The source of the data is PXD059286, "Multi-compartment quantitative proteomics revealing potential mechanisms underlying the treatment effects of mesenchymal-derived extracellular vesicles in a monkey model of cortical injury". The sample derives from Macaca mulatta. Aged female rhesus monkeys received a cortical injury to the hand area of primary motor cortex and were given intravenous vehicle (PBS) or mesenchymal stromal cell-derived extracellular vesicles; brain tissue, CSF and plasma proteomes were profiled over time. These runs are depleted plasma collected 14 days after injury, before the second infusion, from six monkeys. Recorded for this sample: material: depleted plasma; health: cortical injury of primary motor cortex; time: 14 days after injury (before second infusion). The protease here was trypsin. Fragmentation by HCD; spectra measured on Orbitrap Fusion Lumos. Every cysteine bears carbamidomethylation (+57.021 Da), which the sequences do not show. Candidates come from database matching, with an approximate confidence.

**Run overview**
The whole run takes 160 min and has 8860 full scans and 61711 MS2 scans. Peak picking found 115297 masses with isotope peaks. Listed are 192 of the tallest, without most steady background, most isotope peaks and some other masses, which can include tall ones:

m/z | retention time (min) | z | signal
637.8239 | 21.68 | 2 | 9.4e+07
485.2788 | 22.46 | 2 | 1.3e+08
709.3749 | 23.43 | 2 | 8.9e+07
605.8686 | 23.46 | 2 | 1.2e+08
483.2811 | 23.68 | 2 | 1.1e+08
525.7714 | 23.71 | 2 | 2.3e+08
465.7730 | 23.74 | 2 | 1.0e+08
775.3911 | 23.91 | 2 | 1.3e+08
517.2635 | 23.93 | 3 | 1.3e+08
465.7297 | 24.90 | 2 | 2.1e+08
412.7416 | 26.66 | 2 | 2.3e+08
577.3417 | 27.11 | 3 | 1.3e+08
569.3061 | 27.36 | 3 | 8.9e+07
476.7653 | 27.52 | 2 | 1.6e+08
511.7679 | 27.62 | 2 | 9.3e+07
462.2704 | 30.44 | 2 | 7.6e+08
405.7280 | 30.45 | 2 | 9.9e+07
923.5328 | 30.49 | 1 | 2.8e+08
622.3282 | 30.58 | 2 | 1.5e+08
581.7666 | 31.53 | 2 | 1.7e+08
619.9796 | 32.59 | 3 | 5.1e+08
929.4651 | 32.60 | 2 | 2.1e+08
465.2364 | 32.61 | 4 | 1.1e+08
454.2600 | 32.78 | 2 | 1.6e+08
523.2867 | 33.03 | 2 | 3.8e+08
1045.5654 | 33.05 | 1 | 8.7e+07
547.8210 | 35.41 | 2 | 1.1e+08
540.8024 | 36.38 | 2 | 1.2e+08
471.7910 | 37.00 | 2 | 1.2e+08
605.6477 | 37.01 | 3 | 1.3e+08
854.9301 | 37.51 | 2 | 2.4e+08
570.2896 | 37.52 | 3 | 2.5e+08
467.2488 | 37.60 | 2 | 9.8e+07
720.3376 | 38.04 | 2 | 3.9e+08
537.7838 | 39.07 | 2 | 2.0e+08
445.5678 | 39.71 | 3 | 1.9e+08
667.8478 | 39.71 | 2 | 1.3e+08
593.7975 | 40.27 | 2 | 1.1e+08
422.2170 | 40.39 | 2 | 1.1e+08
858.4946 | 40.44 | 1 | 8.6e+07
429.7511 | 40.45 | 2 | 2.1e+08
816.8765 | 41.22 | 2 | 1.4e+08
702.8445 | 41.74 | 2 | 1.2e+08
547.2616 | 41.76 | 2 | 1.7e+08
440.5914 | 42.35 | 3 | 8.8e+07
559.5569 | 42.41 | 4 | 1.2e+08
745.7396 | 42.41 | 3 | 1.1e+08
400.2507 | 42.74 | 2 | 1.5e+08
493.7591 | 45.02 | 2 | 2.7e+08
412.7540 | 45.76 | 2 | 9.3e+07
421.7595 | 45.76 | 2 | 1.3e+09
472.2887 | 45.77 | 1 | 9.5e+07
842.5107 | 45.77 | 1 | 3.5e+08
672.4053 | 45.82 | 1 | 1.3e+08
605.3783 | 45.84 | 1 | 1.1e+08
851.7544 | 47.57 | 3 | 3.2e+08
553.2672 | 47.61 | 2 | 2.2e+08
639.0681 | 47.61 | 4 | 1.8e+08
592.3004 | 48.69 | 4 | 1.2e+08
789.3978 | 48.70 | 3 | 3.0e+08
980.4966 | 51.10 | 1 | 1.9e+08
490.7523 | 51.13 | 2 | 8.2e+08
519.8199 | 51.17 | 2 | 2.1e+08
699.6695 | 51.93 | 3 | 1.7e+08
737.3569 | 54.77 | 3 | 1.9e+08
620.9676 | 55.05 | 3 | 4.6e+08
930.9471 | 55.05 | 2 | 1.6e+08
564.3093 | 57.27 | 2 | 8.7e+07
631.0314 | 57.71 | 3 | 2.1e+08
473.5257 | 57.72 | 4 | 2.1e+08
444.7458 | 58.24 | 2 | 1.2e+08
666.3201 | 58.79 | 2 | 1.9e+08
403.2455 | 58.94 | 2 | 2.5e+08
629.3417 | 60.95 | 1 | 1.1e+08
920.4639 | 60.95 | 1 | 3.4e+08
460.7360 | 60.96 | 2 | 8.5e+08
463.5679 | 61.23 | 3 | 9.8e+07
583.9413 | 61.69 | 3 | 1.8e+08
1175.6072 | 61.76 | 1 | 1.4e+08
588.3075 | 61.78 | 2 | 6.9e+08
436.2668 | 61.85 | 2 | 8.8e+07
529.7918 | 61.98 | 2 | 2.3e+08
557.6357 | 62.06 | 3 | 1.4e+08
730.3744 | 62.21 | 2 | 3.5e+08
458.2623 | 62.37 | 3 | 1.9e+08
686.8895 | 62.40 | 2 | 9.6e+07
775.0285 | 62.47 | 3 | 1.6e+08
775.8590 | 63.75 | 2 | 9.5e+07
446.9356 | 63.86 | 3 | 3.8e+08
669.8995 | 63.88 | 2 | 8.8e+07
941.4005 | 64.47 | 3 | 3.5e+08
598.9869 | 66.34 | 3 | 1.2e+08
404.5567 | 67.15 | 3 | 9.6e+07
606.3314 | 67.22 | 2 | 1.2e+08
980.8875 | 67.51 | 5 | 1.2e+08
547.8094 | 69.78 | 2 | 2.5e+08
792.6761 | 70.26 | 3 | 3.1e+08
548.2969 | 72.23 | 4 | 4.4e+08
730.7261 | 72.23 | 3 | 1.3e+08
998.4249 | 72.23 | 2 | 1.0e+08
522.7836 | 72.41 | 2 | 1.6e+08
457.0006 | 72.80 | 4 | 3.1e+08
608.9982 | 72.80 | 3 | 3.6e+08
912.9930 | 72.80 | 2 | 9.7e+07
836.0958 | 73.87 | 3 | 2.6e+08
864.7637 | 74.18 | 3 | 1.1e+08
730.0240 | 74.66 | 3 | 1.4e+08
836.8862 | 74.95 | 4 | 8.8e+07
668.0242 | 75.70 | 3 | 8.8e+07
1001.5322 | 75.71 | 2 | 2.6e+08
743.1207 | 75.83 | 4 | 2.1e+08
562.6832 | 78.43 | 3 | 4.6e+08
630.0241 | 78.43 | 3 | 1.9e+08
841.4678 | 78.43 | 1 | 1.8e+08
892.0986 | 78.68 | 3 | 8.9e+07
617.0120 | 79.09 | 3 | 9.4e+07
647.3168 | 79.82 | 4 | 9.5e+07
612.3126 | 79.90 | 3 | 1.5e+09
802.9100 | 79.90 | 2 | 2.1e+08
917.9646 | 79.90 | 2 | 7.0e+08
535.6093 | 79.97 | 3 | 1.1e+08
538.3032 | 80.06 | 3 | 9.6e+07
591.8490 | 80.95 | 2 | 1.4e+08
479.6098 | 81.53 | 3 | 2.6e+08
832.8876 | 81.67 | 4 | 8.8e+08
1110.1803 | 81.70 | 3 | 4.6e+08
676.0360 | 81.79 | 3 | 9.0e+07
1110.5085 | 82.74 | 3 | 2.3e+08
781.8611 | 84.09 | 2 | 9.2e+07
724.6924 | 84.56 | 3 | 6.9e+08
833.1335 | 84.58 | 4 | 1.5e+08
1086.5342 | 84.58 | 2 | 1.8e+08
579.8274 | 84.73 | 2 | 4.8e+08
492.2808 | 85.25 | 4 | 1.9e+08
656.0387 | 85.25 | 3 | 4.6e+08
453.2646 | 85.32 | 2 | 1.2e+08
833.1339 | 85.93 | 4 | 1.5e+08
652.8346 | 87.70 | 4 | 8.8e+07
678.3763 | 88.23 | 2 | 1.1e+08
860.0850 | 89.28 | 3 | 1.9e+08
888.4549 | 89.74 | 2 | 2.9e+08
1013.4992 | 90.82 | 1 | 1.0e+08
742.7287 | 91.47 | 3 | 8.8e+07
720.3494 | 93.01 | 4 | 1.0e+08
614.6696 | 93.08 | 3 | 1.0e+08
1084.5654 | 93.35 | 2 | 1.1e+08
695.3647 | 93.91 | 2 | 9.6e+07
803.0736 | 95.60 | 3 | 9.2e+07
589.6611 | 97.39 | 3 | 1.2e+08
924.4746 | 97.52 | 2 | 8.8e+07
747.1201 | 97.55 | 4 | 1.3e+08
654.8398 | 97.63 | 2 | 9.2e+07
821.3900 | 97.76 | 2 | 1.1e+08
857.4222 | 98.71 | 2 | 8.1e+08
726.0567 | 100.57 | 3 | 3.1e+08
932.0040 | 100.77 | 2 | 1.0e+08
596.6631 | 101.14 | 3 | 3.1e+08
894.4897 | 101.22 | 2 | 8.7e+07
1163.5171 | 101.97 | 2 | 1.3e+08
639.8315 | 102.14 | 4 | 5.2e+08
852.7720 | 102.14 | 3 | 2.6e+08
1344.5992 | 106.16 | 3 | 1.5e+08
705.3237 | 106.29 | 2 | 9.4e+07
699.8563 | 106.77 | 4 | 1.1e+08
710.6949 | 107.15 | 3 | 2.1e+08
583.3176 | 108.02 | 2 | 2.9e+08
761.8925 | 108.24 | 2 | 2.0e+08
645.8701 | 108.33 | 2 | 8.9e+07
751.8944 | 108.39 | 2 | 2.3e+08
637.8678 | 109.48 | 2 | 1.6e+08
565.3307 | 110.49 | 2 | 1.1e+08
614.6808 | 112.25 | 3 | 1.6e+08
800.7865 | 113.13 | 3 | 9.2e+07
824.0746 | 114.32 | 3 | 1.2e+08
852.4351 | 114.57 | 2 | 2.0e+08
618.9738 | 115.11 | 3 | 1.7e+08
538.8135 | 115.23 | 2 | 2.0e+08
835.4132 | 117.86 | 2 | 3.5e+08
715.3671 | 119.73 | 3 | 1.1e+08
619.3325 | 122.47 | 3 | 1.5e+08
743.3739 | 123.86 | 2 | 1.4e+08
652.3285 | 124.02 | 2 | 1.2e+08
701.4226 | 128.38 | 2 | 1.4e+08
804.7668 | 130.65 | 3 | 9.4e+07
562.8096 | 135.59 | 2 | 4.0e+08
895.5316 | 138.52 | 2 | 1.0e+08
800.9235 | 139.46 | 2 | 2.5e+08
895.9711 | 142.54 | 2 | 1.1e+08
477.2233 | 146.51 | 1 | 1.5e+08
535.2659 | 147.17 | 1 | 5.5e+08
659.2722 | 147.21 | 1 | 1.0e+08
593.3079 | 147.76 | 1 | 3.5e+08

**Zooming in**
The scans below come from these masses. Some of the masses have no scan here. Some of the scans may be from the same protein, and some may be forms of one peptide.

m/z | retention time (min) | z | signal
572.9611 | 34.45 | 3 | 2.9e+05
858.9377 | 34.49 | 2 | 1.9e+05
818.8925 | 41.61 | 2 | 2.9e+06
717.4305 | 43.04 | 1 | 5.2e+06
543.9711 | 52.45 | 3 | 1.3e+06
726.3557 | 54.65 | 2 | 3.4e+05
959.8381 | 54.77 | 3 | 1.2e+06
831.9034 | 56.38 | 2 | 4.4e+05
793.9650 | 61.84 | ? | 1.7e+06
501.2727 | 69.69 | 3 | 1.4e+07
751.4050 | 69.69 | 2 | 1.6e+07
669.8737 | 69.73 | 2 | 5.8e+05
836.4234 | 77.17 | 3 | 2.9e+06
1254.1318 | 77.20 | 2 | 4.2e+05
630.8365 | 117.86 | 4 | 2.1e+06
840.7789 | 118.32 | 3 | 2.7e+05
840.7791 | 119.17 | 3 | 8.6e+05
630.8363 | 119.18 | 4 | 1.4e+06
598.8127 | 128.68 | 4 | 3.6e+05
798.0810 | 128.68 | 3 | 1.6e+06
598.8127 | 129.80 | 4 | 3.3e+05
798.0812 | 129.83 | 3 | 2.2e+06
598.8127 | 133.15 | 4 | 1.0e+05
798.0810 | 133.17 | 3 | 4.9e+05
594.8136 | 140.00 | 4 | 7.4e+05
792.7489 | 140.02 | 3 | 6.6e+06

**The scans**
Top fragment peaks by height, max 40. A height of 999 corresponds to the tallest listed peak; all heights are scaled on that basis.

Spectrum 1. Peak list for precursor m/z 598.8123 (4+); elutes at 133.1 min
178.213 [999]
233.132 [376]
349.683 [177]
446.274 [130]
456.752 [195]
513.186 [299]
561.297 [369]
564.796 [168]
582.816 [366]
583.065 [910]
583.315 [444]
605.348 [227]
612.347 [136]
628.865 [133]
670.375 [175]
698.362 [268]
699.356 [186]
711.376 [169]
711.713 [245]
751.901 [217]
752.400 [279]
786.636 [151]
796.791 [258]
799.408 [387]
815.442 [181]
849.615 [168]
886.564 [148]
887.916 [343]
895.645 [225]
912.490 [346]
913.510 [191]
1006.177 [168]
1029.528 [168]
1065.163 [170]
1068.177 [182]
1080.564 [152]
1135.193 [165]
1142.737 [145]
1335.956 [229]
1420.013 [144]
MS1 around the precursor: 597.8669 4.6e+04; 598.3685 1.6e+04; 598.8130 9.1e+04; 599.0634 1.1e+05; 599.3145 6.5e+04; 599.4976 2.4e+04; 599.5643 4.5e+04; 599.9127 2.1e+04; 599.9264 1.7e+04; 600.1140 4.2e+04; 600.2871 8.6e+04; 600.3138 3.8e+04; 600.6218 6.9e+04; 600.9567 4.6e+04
Annotation: y4 at 446.274; y5 +D at 561.297; y6 +H at 698.362; y6^2+ at 349.683; y7 +T at 799.408; y8 +L at 912.490; y8^2+ at 456.752; y11^2+ +ALI at 605.348; y14^2+ +KYE at 815.442; precursor-CH4SO^4+ at 582.816; precursor-CH4SO^4+ isotope at 583.065; precursor-CH4SO^4+ 2nd isotope at 583.315
Candidate: MLEEIM(ox)KYEALILTHDASIR - 55% / M(ox)LEEIMKYEALILTHDASIR - 35%
Too few site-determining ions to place the modification firmly.
Source protein: Fibrinogen gamma chain (FGG, F6UZ20)

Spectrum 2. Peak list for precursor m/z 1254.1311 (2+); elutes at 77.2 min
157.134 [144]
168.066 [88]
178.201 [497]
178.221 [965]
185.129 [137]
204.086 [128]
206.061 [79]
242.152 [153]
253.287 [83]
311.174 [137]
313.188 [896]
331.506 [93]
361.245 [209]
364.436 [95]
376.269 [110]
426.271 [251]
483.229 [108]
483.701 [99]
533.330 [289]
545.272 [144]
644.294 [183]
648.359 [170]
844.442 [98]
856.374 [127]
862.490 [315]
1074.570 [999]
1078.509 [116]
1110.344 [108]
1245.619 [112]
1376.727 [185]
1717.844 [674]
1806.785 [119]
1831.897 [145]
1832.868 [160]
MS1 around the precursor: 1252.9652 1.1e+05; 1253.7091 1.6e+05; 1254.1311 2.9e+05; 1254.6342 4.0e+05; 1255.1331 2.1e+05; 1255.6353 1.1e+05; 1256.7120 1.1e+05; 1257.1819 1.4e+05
Annotation: y3 +TLK at 361.245; y5 +TA at 533.330; y6 +D at 648.359; y8 +TI at 862.490; y10 +PN(deam) at 1074.570; y13 +SSK at 1376.727; y16 +PDE at 1717.844; y17 +N at 1831.897; b2 +AI at 185.129; b3 +Q at 313.188; b4 +L at 426.271; a2 at 157.134; precursor-NH3^2+ at 1245.619; IQ internal at 242.152; PDESSK internal at 644.294
Candidate: AIQLSYNPDESSKPN(deam)TIDTATLK - 98%
Source protein: Fibrinogen gamma chain (FGG, F6UZ20)

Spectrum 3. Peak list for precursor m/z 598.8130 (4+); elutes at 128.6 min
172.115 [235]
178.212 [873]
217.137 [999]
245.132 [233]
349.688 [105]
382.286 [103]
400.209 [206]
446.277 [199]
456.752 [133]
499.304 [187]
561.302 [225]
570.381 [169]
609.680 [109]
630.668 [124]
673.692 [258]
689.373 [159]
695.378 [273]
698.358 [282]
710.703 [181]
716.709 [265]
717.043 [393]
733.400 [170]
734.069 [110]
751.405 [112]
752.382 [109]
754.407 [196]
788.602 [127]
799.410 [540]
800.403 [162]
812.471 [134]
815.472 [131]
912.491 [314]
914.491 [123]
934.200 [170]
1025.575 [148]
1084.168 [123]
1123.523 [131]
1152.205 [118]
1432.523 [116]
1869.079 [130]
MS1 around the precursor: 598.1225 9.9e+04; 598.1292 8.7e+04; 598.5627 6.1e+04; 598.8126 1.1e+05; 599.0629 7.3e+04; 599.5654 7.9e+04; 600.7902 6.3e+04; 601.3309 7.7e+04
Annotation: y4 at 446.277; y5 +D at 561.302; y6 +H at 698.358; y6^2+ at 349.688; y7 +T at 799.410; y7^2+ at 400.209; y8 +L at 912.491; y8^2+ at 456.752; y9 +I at 1025.575; y13^2+ at 751.405; y16^3+ +IM(ox)K at 630.668; y17^3+ +E at 673.692; y18^3+ +E at 716.709; y19^3+ +L at 754.407; b2 +ML at 245.132; a2 at 217.137; y18^3+ isotope at 717.043
Candidate: MLEEIM(ox)KYEALILTHDASIR - 95%
Source protein: Fibrinogen gamma chain (FGG, F6UZ20)

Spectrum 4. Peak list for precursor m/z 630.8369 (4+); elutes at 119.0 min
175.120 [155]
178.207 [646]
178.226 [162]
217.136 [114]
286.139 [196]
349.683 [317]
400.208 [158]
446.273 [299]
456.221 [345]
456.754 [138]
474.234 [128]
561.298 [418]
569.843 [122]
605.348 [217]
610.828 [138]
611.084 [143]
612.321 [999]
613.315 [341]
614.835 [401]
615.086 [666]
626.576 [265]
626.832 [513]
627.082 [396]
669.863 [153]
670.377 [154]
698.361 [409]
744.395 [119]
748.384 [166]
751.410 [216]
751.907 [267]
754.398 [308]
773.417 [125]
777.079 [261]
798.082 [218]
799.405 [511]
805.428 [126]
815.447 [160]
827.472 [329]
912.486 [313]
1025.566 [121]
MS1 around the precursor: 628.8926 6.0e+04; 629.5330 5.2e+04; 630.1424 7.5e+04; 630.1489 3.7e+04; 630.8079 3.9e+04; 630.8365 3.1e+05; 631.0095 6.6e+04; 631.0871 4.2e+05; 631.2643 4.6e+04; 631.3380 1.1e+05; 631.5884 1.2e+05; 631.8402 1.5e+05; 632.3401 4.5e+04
Relative to scan 3, this peptide measures about 128.10 Da heavier. The peaks in common include scan 3's y6^2+, y7, y7^2+, y8, y8^2+, y9, y13^2+ and y19^3+.
Annotation: y1 +R at 175.120; y4 +ASI at 446.273; y5 +D at 561.298; y6 +H at 698.361; y6^2+ at 349.683; y7 +T at 799.405; y7^2+ at 400.208; y8 +L at 912.486; y8^2+ at 456.754; y9 +I at 1025.566; y10^2+ +L at 569.843; y11^2+ +A at 605.348; y12^2+ +E at 669.863; y13^2+ +Y at 751.410; y14^2+ +K at 815.447; y19^3+ at 754.398; y20^3+ +M at 798.082; b6 at 744.395; b12^2+ at 748.384; precursor-CH4SO^4+ at 614.835; precursor-NH3^4+ at 626.576; precursor-CH4SO^4+ isotope at 615.086; precursor-NH3^4+ isotope at 626.832; precursor-NH3^4+ 2nd isotope at 627.082; y13^2+ isotope at 751.907
Candidate: KMLEEIM(ox)KYEALILTHDASIR - 95%
Source protein: Fibrinogen gamma chain (FGG, F6UZ20)

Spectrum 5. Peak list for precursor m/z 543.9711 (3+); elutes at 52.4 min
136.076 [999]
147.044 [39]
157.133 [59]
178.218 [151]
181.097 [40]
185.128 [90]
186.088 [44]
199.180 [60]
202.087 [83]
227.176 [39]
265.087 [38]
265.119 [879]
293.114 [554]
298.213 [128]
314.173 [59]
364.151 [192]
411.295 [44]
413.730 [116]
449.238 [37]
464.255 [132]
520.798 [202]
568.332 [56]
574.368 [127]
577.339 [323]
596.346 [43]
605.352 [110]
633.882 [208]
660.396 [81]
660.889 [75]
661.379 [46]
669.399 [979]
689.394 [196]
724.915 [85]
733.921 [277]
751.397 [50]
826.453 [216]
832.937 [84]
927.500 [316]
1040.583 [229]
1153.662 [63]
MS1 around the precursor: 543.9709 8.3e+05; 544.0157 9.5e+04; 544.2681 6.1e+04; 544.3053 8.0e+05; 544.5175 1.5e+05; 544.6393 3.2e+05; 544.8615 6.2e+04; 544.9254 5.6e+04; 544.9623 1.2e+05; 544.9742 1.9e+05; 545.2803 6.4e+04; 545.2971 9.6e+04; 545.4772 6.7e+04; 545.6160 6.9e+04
Annotation: no assignments
Candidate: no reliable match

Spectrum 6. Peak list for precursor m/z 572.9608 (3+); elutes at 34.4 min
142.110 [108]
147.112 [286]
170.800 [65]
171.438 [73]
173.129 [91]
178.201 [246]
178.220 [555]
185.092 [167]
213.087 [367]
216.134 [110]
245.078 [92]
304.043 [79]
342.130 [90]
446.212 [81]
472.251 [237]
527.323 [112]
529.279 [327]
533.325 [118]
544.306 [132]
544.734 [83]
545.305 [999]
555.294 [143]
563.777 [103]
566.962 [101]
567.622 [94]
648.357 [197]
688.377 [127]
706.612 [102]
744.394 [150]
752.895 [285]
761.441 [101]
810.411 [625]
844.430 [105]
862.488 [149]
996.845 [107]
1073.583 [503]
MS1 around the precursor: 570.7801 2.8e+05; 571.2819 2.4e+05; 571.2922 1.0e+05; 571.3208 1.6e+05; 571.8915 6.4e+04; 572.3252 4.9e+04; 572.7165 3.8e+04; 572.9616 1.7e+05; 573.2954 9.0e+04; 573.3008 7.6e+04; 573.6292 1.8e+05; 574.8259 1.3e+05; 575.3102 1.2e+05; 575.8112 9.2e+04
Compared with scan 2, the neutral mass is about 790.39 Da lighter. The peaks in common include scan 2's y5, y6 and y8.
Annotation: y1 +K at 147.112; y5 at 533.325; y6 +D at 648.357; y7 +I at 761.441; y8 +T at 862.488; y10 +PN at 1073.583; y13^2+ +SSK at 688.377; y14^2+ +E at 752.895; y15^2+ +D at 810.411; b2 +PD at 213.087; b3 +E at 342.130; a2 at 185.092; precursor-H2O^3+ at 566.962; SK internal at 216.134; DE internal at 245.078
Candidate: PDESSKPNTIDTATLK - 99%
Source protein: Fibrinogen gamma chain (FGG, F6UZ20)

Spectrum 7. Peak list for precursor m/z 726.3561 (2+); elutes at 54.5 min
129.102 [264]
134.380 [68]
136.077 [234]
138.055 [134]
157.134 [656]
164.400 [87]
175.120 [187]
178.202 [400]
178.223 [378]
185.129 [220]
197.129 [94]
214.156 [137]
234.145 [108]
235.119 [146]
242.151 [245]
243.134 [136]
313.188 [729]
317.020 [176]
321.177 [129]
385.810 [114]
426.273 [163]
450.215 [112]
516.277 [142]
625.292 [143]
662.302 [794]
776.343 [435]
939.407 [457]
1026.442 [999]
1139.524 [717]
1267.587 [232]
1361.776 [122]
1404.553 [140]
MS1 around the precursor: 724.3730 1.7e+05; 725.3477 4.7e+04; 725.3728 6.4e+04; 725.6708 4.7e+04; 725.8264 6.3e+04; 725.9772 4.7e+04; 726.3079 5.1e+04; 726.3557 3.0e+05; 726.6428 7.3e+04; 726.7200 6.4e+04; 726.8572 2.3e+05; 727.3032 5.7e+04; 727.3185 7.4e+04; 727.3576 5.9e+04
Against scan 2, the neutral mass is about 1055.55 Da lighter. Shared peaks include scan 2's b2, b3 and b4. Shifted by that mass: that scan's y13 to 321.177 (y3 here), y16 to 662.302 (y6 here), y17 to 776.343 (y7 here).
Annotation: y2 +SK at 234.145; y3 +S at 321.177; y4 +E at 450.215; y6 +PD at 662.302; y7 +N at 776.343; y8 +Y at 939.407; y9 +S at 1026.442; y10 +L at 1139.524; y11 +Q at 1267.587; b2 +AI at 185.129; b3 +Q at 313.188; b4 +L at 426.273; y1-H2O at 129.102; y11-H2O^2+ at 625.292; a2 at 157.134; IQ-CO internal at 214.156; IQ internal at 242.151; imm(Y) at 136.077
Candidate: AIQLSYNPDESSK - 99%
Source protein: Fibrinogen gamma chain (FGG, F6UZ20)

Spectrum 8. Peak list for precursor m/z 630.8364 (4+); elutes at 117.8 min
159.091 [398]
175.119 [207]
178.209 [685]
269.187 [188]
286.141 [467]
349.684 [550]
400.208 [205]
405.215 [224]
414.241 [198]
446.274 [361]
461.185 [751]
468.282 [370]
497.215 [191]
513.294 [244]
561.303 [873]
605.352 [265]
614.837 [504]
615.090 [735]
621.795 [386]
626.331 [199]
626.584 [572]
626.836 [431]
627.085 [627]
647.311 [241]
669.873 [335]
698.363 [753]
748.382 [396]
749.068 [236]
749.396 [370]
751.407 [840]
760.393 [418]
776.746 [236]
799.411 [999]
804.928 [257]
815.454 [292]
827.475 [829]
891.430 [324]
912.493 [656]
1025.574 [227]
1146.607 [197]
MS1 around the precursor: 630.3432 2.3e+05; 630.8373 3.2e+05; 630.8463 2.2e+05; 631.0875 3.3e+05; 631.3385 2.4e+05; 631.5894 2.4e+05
Same precursor as scan 4. A modification may sit on another residue here, which would move the fragments between the two sites. The peaks in common include scan 4's y7, y7^2+, y8, y9, y11^2+, y12^2+, y13^2+ and y14^2+.
Annotation: y1 +R at 175.119; y4 +ASI at 446.274; y5 +D at 561.303; y6 +H at 698.363; y6^2+ at 349.684; y7 +T at 799.411; y7^2+ at 400.208; y8 +L at 912.493; y9 +I at 1025.574; y9^2+ at 513.294; y11^2+ +AL at 605.352; y12^2+ +E at 669.873; y13^2+ +Y at 751.407; y14^2+ +K at 815.454; y19^3+ at 749.068; b5 at 647.311; b6 +I at 760.393; b7 +M at 891.430; b12^2+ at 748.382; b13^2+ +I at 804.928; precursor-CH4SO^4+ at 614.837; precursor-H2O^4+ at 626.331; precursor-NH3^4+ at 626.584; precursor-CH4SO^4+ isotope at 615.090; precursor-NH3^4+ isotope at 626.836; precursor-NH3^4+ 2nd isotope at 627.085; y19^3+ isotope at 749.396
Candidate: KM(ox)LEEIMKYEALILTHDASIR - 99%
Source protein: Fibrinogen gamma chain (FGG, F6UZ20)

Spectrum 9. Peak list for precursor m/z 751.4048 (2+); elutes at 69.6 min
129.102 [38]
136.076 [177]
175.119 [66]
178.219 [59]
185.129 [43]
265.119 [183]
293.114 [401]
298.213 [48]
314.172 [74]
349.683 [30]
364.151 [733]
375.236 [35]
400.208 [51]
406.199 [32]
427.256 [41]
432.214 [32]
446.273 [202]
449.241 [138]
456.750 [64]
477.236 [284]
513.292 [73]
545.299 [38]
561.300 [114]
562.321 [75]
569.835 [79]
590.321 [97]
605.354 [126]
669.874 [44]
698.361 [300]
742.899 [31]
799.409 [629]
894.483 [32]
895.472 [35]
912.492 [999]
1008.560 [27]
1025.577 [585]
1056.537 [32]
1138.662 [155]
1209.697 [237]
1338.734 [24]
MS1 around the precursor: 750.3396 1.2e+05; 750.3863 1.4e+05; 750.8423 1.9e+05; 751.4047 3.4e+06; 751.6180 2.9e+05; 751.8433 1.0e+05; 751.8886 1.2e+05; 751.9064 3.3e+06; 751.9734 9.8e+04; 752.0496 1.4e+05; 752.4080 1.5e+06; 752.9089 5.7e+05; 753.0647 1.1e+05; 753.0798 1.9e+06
Relative to scan 3, the neutral mass is about 890.43 Da lighter. Shared peaks include that scan's y5, y6, y6^2+, y7, y7^2+, y8, y8^2+ and y9.
Annotation: y1 +R at 175.119; y3 +SI at 375.236; y4 +A at 446.273; y5 +D at 561.300; y6 +H at 698.361; y6^2+ at 349.683; y7 +T at 799.409; y7^2+ at 400.208; y8 +L at 912.492; y8^2+ at 456.750; y9 +I at 1025.577; y9^2+ at 513.292; y10 +L at 1138.662; y10^2+ at 569.835; y11 +A at 1209.697; y11^2+ at 605.354; y12 +E at 1338.734; y12^2+ at 669.874; b2 +YE at 293.114; b3 +A at 364.151; b4 +L at 477.236; b5 +I at 590.321; b9 at 1056.537; y8-H2O at 894.483; y8-NH3 at 895.472; a2 at 265.119; a4 at 449.241; precursor-NH3^2+ at 742.899; AL internal at 185.129; ALI internal at 298.213; EAL internal at 314.172; EALI internal at 427.256; imm(Y) at 136.076
Candidate: YEALILTHDASIR - 99%
Source protein: Fibrinogen gamma chain (FGG, F6UZ20)

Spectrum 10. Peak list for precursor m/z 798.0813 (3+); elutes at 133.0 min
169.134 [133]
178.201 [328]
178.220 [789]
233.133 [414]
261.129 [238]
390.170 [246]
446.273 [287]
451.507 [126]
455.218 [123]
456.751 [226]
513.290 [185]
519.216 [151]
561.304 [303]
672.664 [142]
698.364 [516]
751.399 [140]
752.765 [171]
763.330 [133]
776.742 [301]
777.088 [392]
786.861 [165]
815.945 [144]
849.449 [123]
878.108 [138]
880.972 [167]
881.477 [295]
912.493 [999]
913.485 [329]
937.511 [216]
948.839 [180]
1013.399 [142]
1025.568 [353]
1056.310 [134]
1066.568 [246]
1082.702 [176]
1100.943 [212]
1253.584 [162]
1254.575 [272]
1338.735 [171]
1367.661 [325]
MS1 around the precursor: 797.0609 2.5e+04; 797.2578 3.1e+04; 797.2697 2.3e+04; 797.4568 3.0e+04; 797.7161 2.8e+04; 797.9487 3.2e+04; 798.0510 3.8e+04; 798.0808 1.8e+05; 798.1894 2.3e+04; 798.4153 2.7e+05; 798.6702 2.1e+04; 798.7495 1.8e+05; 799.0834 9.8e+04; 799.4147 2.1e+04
The same neutral mass as scan 3, at another charge, but 4 min later. A modification may sit on another residue here, which would move the fragments between the two sites. Shared peaks include that scan's y4, y5, y6, y8, y8^2+, y9 and y13^2+.
Annotation: y4 at 446.273; y5 +D at 561.304; y6 +H at 698.364; y8 +LT at 912.493; y8^2+ at 456.751; y9 +I at 1025.568; y9^2+ at 513.290; y12 +EAL at 1338.735; y13^2+ +Y at 751.399; y15^2+ +MK at 880.972; y16^2+ +I at 937.511; y18^2+ +EE at 1066.568; b2 +M(ox)L at 261.129; b3 +E at 390.170; b4 +E at 519.216; b6 +IM at 763.330; b10 at 1254.575; b11 +L at 1367.661; a2 at 233.133; y15^2+ isotope at 881.477
Candidate: M(ox)LEEIMKYEALILTHDASIR - 99%
Source protein: Fibrinogen gamma chain (FGG, F6UZ20)

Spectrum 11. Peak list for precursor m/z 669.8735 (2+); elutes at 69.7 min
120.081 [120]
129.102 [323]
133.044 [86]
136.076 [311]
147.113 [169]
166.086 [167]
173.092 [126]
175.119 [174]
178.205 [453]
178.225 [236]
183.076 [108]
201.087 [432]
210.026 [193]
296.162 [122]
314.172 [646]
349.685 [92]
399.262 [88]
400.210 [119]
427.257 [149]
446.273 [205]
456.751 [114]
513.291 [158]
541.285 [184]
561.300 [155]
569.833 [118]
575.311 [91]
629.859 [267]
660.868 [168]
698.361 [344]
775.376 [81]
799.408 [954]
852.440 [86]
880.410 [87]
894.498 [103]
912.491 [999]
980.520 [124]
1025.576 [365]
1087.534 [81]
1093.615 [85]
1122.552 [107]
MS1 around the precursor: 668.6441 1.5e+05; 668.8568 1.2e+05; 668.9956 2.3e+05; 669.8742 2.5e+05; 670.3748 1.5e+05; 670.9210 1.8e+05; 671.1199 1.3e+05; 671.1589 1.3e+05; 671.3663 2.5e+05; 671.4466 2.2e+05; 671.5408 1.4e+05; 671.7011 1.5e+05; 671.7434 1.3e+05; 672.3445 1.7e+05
Relative to scan 9, the neutral mass is about 163.06 Da lighter. Shared peaks include scan 9's y6^2+, y7, y7^2+, y8, y8^2+, y9, y9^2+ and y10^2+. Shifted by that mass: scan 9's b3 to 201.087 (b2 here), b4 to 314.172 (b3 here), b5 to 427.257 (b4 here).
Annotation: y1 +R at 175.119; y4 +ASI at 446.273; y5 +D at 561.300; y6 +H at 698.361; y6^2+ at 349.685; y7 +T at 799.408; y7^2+ at 400.210; y8 +L at 912.491; y8^2+ at 456.751; y9 +I at 1025.576; y9^2+ at 513.291; y10^2+ +L at 569.833; b2 +EA at 201.087; b3 +L at 314.172; b4 +I at 427.257; b2-H2O at 183.076; b3-H2O at 296.162; a2 at 173.092; a4 at 399.262; precursor-H2O^2+ at 660.868
Candidate: EALILTHDASIR - 99%
Source protein: Fibrinogen gamma chain (FGG, F6UZ20)

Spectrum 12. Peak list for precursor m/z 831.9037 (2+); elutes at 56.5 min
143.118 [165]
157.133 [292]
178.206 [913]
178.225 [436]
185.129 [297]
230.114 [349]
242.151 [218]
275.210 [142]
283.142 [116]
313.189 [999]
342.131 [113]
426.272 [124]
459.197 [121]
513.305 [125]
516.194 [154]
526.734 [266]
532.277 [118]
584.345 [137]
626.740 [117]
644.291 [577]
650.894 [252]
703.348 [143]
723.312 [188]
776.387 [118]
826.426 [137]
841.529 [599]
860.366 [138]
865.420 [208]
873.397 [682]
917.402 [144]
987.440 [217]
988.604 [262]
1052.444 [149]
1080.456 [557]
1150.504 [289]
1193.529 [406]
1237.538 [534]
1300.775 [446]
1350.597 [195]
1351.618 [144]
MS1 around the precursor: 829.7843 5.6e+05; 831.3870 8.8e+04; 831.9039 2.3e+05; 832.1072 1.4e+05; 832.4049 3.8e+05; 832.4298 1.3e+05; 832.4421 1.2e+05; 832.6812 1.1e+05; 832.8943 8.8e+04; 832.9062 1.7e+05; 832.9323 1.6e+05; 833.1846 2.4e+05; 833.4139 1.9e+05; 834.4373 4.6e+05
Against scan 7, the neutral mass is about 211.10 Da heavier. Shared peaks include that scan's b2, b3 and b4. Moved by the same mass: that scan's y3 to 532.277 (y5 here), y6 to 873.397 (y8 here), y7 to 987.440 (y9 here), y8 to 1150.504 (y10 here), y9 to 1237.538 (y11 here).
Annotation: y2 +PN at 230.114; y5 +SSK at 532.277; y8 +PDE at 873.397; y9 +N at 987.440; y10 +Y at 1150.504; y11 +S at 1237.538; b2 +AI at 185.129; b3 +Q at 313.189; b4 +L at 426.272; b5 +S at 513.305; y6-NH3 at 644.291; a2 at 157.133; IQ internal at 242.151; PDE internal at 342.131; PDESS internal at 516.194
Candidate: AIQLSYNPDESSKPN - 99%
Source protein: Fibrinogen gamma chain (FGG, F6UZ20)

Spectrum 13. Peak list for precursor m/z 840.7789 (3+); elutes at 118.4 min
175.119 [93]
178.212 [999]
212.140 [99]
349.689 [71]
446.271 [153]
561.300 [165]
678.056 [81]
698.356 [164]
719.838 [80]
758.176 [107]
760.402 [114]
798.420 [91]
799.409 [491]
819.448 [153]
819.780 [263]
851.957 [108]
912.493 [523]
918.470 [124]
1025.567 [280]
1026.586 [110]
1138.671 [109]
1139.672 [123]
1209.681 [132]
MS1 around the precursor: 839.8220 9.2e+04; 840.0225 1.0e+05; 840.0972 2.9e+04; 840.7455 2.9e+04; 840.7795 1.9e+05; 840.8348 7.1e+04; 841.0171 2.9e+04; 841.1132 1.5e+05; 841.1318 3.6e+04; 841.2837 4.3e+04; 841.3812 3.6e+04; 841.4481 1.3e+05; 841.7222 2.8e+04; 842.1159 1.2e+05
Same neutral mass as scan 8, at another charge. The peaks in common include that scan's y1, y4, y5, y6, y6^2+, y7, y8 and y9.
Annotation: y1 +R at 175.119; y4 +ASI at 446.271; y5 +D at 561.300; y6 +H at 698.356; y6^2+ at 349.689; y7 +T at 799.409; y8 +L at 912.493; y9 +I at 1025.567; y10 +L at 1138.671; y11 +A at 1209.681; b6 at 760.402; b2-CH4SO at 212.140; precursor-CH4SO^3+ at 819.448; precursor-CH4SO^3+ isotope at 819.780; y10 isotope at 1139.672
Candidate: KM(ox)LEEIMKYEALILTHDASIR - 70% / KMLEEIM(ox)KYEALILTHDASIR - 30%
Too few site-determining ions to place the modification firmly.
Source protein: Fibrinogen gamma chain (FGG, F6UZ20)

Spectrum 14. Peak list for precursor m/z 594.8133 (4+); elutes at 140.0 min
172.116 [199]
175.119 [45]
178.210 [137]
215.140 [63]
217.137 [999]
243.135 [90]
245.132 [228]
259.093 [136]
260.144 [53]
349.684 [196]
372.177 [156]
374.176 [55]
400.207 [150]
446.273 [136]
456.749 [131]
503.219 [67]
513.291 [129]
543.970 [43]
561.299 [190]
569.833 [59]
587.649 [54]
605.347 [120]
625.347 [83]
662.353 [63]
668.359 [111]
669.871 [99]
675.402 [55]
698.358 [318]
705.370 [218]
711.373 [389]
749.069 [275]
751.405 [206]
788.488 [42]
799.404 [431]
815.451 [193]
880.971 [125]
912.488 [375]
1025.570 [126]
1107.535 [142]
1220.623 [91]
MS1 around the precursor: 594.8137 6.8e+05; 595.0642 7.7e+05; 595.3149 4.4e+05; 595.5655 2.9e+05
Compared with scan 10, the neutral mass is about 16.00 Da lighter. The peaks in common include that scan's y5, y6, y8, y8^2+, y9, y9^2+, y13^2+ and y15^2+. Shifted by that mass: scan 10's b2 to 245.132, b3 to 374.176, b4 to 503.219.
Annotation: y1 +R at 175.119; y4 +ASI at 446.273; y5 +D at 561.299; y6 +H at 698.358; y6^2+ at 349.684; y7 +T at 799.404; y7^2+ at 400.207; y8 +L at 912.488; y8^2+ at 456.749; y9 +I at 1025.570; y9^2+ at 513.291; y10^2+ +L at 569.833; y11^2+ +A at 605.347; y12^2+ +E at 669.871; y13^2+ +Y at 751.405; y14^2+ +K at 815.451; y14^3+ at 543.970; y15^2+ +M at 880.971; y15^3+ at 587.649; y16^3+ +I at 625.347; y17^3+ +E at 668.359; y18^3+ +E at 711.373; y19^3+ +L at 749.069; b2 +ML at 245.132; b3 +E at 374.176; b4 +E at 503.219; a2 at 217.137; LT internal at 215.140; LE internal at 243.135; EE internal at 259.093; MK internal at 260.144; LEE internal at 372.177
Candidate: MLEEIMKYEALILTHDASIR - 99%
Source protein: Fibrinogen gamma chain (FGG, F6UZ20)

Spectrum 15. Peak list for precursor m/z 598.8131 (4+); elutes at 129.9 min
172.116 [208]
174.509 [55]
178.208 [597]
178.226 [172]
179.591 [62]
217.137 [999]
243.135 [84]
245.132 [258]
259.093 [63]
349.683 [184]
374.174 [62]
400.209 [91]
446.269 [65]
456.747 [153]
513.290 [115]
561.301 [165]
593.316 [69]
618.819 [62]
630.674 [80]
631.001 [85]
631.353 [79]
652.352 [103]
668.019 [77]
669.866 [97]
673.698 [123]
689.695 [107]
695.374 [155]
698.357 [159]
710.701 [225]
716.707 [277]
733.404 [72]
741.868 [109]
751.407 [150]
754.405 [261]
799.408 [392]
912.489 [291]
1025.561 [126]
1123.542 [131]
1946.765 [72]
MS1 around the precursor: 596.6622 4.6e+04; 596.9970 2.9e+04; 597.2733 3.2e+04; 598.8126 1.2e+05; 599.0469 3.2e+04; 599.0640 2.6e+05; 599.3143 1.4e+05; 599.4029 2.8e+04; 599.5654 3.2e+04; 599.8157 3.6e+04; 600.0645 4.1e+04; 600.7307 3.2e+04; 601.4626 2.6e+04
Same precursor as scan 3. The peaks in common include scan 3's y8, y8^2+, y9, y13^2+, y16^3+, y17^3+, y18^3+ and y19^3+.
Annotation: y4 at 446.269; y5 +D at 561.301; y6 +H at 698.357; y6^2+ at 349.683; y7 +T at 799.408; y7^2+ at 400.209; y8 +L at 912.489; y8^2+ at 456.747; y9 +I at 1025.561; y9^2+ at 513.290; y12^2+ +EAL at 669.866; y13^2+ +Y at 751.407; y16^3+ +IM(ox)K at 630.674; y17^3+ +E at 673.698; y18^3+ +E at 716.707; y19^3+ +L at 754.405; b2 +ML at 245.132; b3 +E at 374.174; a2 at 217.137; LE internal at 243.135; EE internal at 259.093
Candidate: MLEEIM(ox)KYEALILTHDASIR - 99%
Source protein: Fibrinogen gamma chain (FGG, F6UZ20)

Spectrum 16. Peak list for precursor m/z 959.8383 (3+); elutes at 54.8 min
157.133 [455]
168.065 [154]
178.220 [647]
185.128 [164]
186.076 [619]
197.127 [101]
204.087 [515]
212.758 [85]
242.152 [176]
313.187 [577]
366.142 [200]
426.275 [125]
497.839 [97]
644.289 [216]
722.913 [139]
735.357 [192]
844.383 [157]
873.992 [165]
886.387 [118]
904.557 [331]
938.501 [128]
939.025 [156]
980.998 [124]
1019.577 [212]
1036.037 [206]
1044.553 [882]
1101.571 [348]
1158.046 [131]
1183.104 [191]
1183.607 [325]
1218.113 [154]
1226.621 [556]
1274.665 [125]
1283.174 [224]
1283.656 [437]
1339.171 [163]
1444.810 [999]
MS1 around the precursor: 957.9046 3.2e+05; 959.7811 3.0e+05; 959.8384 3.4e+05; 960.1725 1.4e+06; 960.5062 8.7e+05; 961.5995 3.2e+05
Relative to scan 12, the neutral mass is about 1214.70 Da heavier. Recurring here: that scan's b2, b3 and b4. Moved by the same mass: that scan's y2 to 1444.810 (y13 here).
Annotation: y8 at 904.557; y9 +D at 1019.577; y13 at 1444.810; y13^2+ at 722.913; y16^2+ +SSK at 873.992; y17^2+ +E at 938.501; y19^2+ +PD at 1044.553; y20^2+ +N at 1101.571; y21^2+ +Y at 1183.104; y22^2+ +S at 1226.621; y23^2+ +L at 1283.174; b2 +AI at 185.128; b3 +Q at 313.187; b4 +L at 426.275; y19-NH3^2+ at 1036.037; y22-NH3^2+ at 1218.113; y23-NH3^2+ at 1274.665; a2 at 157.133; IQ internal at 242.152; PDESSK internal at 644.289; y21^2+ isotope at 1183.607
Candidate: AIQLSYNPDESSKPNTIDTATLKSRK - 90%
Source protein: Fibrinogen gamma chain (FGG, F6UZ20)

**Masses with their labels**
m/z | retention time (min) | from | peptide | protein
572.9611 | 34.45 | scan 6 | PDESSKPNTIDTATLK | FGG
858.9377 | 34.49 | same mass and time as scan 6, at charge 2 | PDESSKPNTIDTATLK | FGG
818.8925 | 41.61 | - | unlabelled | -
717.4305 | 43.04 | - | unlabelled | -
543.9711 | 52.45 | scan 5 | unlabelled | -
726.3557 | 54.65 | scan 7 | AIQLSYNPDESSK | FGG
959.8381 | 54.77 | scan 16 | AIQLSYNPDESSKPNTIDTATLKSRK | FGG
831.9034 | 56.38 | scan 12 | AIQLSYNPDESSKPN | FGG
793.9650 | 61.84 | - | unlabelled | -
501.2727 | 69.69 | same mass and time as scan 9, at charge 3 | YEALILTHDASIR | FGG
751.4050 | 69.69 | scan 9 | YEALILTHDASIR | FGG
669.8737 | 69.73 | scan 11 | EALILTHDASIR | FGG
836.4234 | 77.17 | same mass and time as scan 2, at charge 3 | AIQLSYNPDESSKPN(deam)TIDTATLK | FGG
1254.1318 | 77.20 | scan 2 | AIQLSYNPDESSKPN(deam)TIDTATLK | FGG
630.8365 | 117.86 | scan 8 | KM(ox)LEEIMKYEALILTHDASIR | FGG
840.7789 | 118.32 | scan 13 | KM(ox)LEEIMKYEALILTHDASIR (site uncertain) | FGG
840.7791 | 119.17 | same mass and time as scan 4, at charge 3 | KMLEEIM(ox)KYEALILTHDASIR | FGG
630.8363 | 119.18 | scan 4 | KMLEEIM(ox)KYEALILTHDASIR | FGG
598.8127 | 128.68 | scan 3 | MLEEIM(ox)KYEALILTHDASIR | FGG
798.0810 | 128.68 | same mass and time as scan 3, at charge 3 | MLEEIM(ox)KYEALILTHDASIR | FGG
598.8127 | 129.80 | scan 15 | MLEEIM(ox)KYEALILTHDASIR | FGG
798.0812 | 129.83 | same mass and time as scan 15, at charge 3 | MLEEIM(ox)KYEALILTHDASIR | FGG
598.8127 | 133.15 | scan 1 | MLEEIM(ox)KYEALILTHDASIR (site uncertain) | FGG
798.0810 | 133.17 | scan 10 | M(ox)LEEIMKYEALILTHDASIR | FGG
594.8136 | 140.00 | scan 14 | MLEEIMKYEALILTHDASIR | FGG
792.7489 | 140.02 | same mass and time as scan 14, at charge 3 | MLEEIMKYEALILTHDASIR | FGG

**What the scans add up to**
- Scans 1, 2, 3, 4, 6, 7, 8, 9, 10, 11, 12, 13, 14, 15 and 16: 9 peptides of Fibrinogen gamma chain (FGG, F6UZ20). These scans cover residues 89-134 of its 437 residues.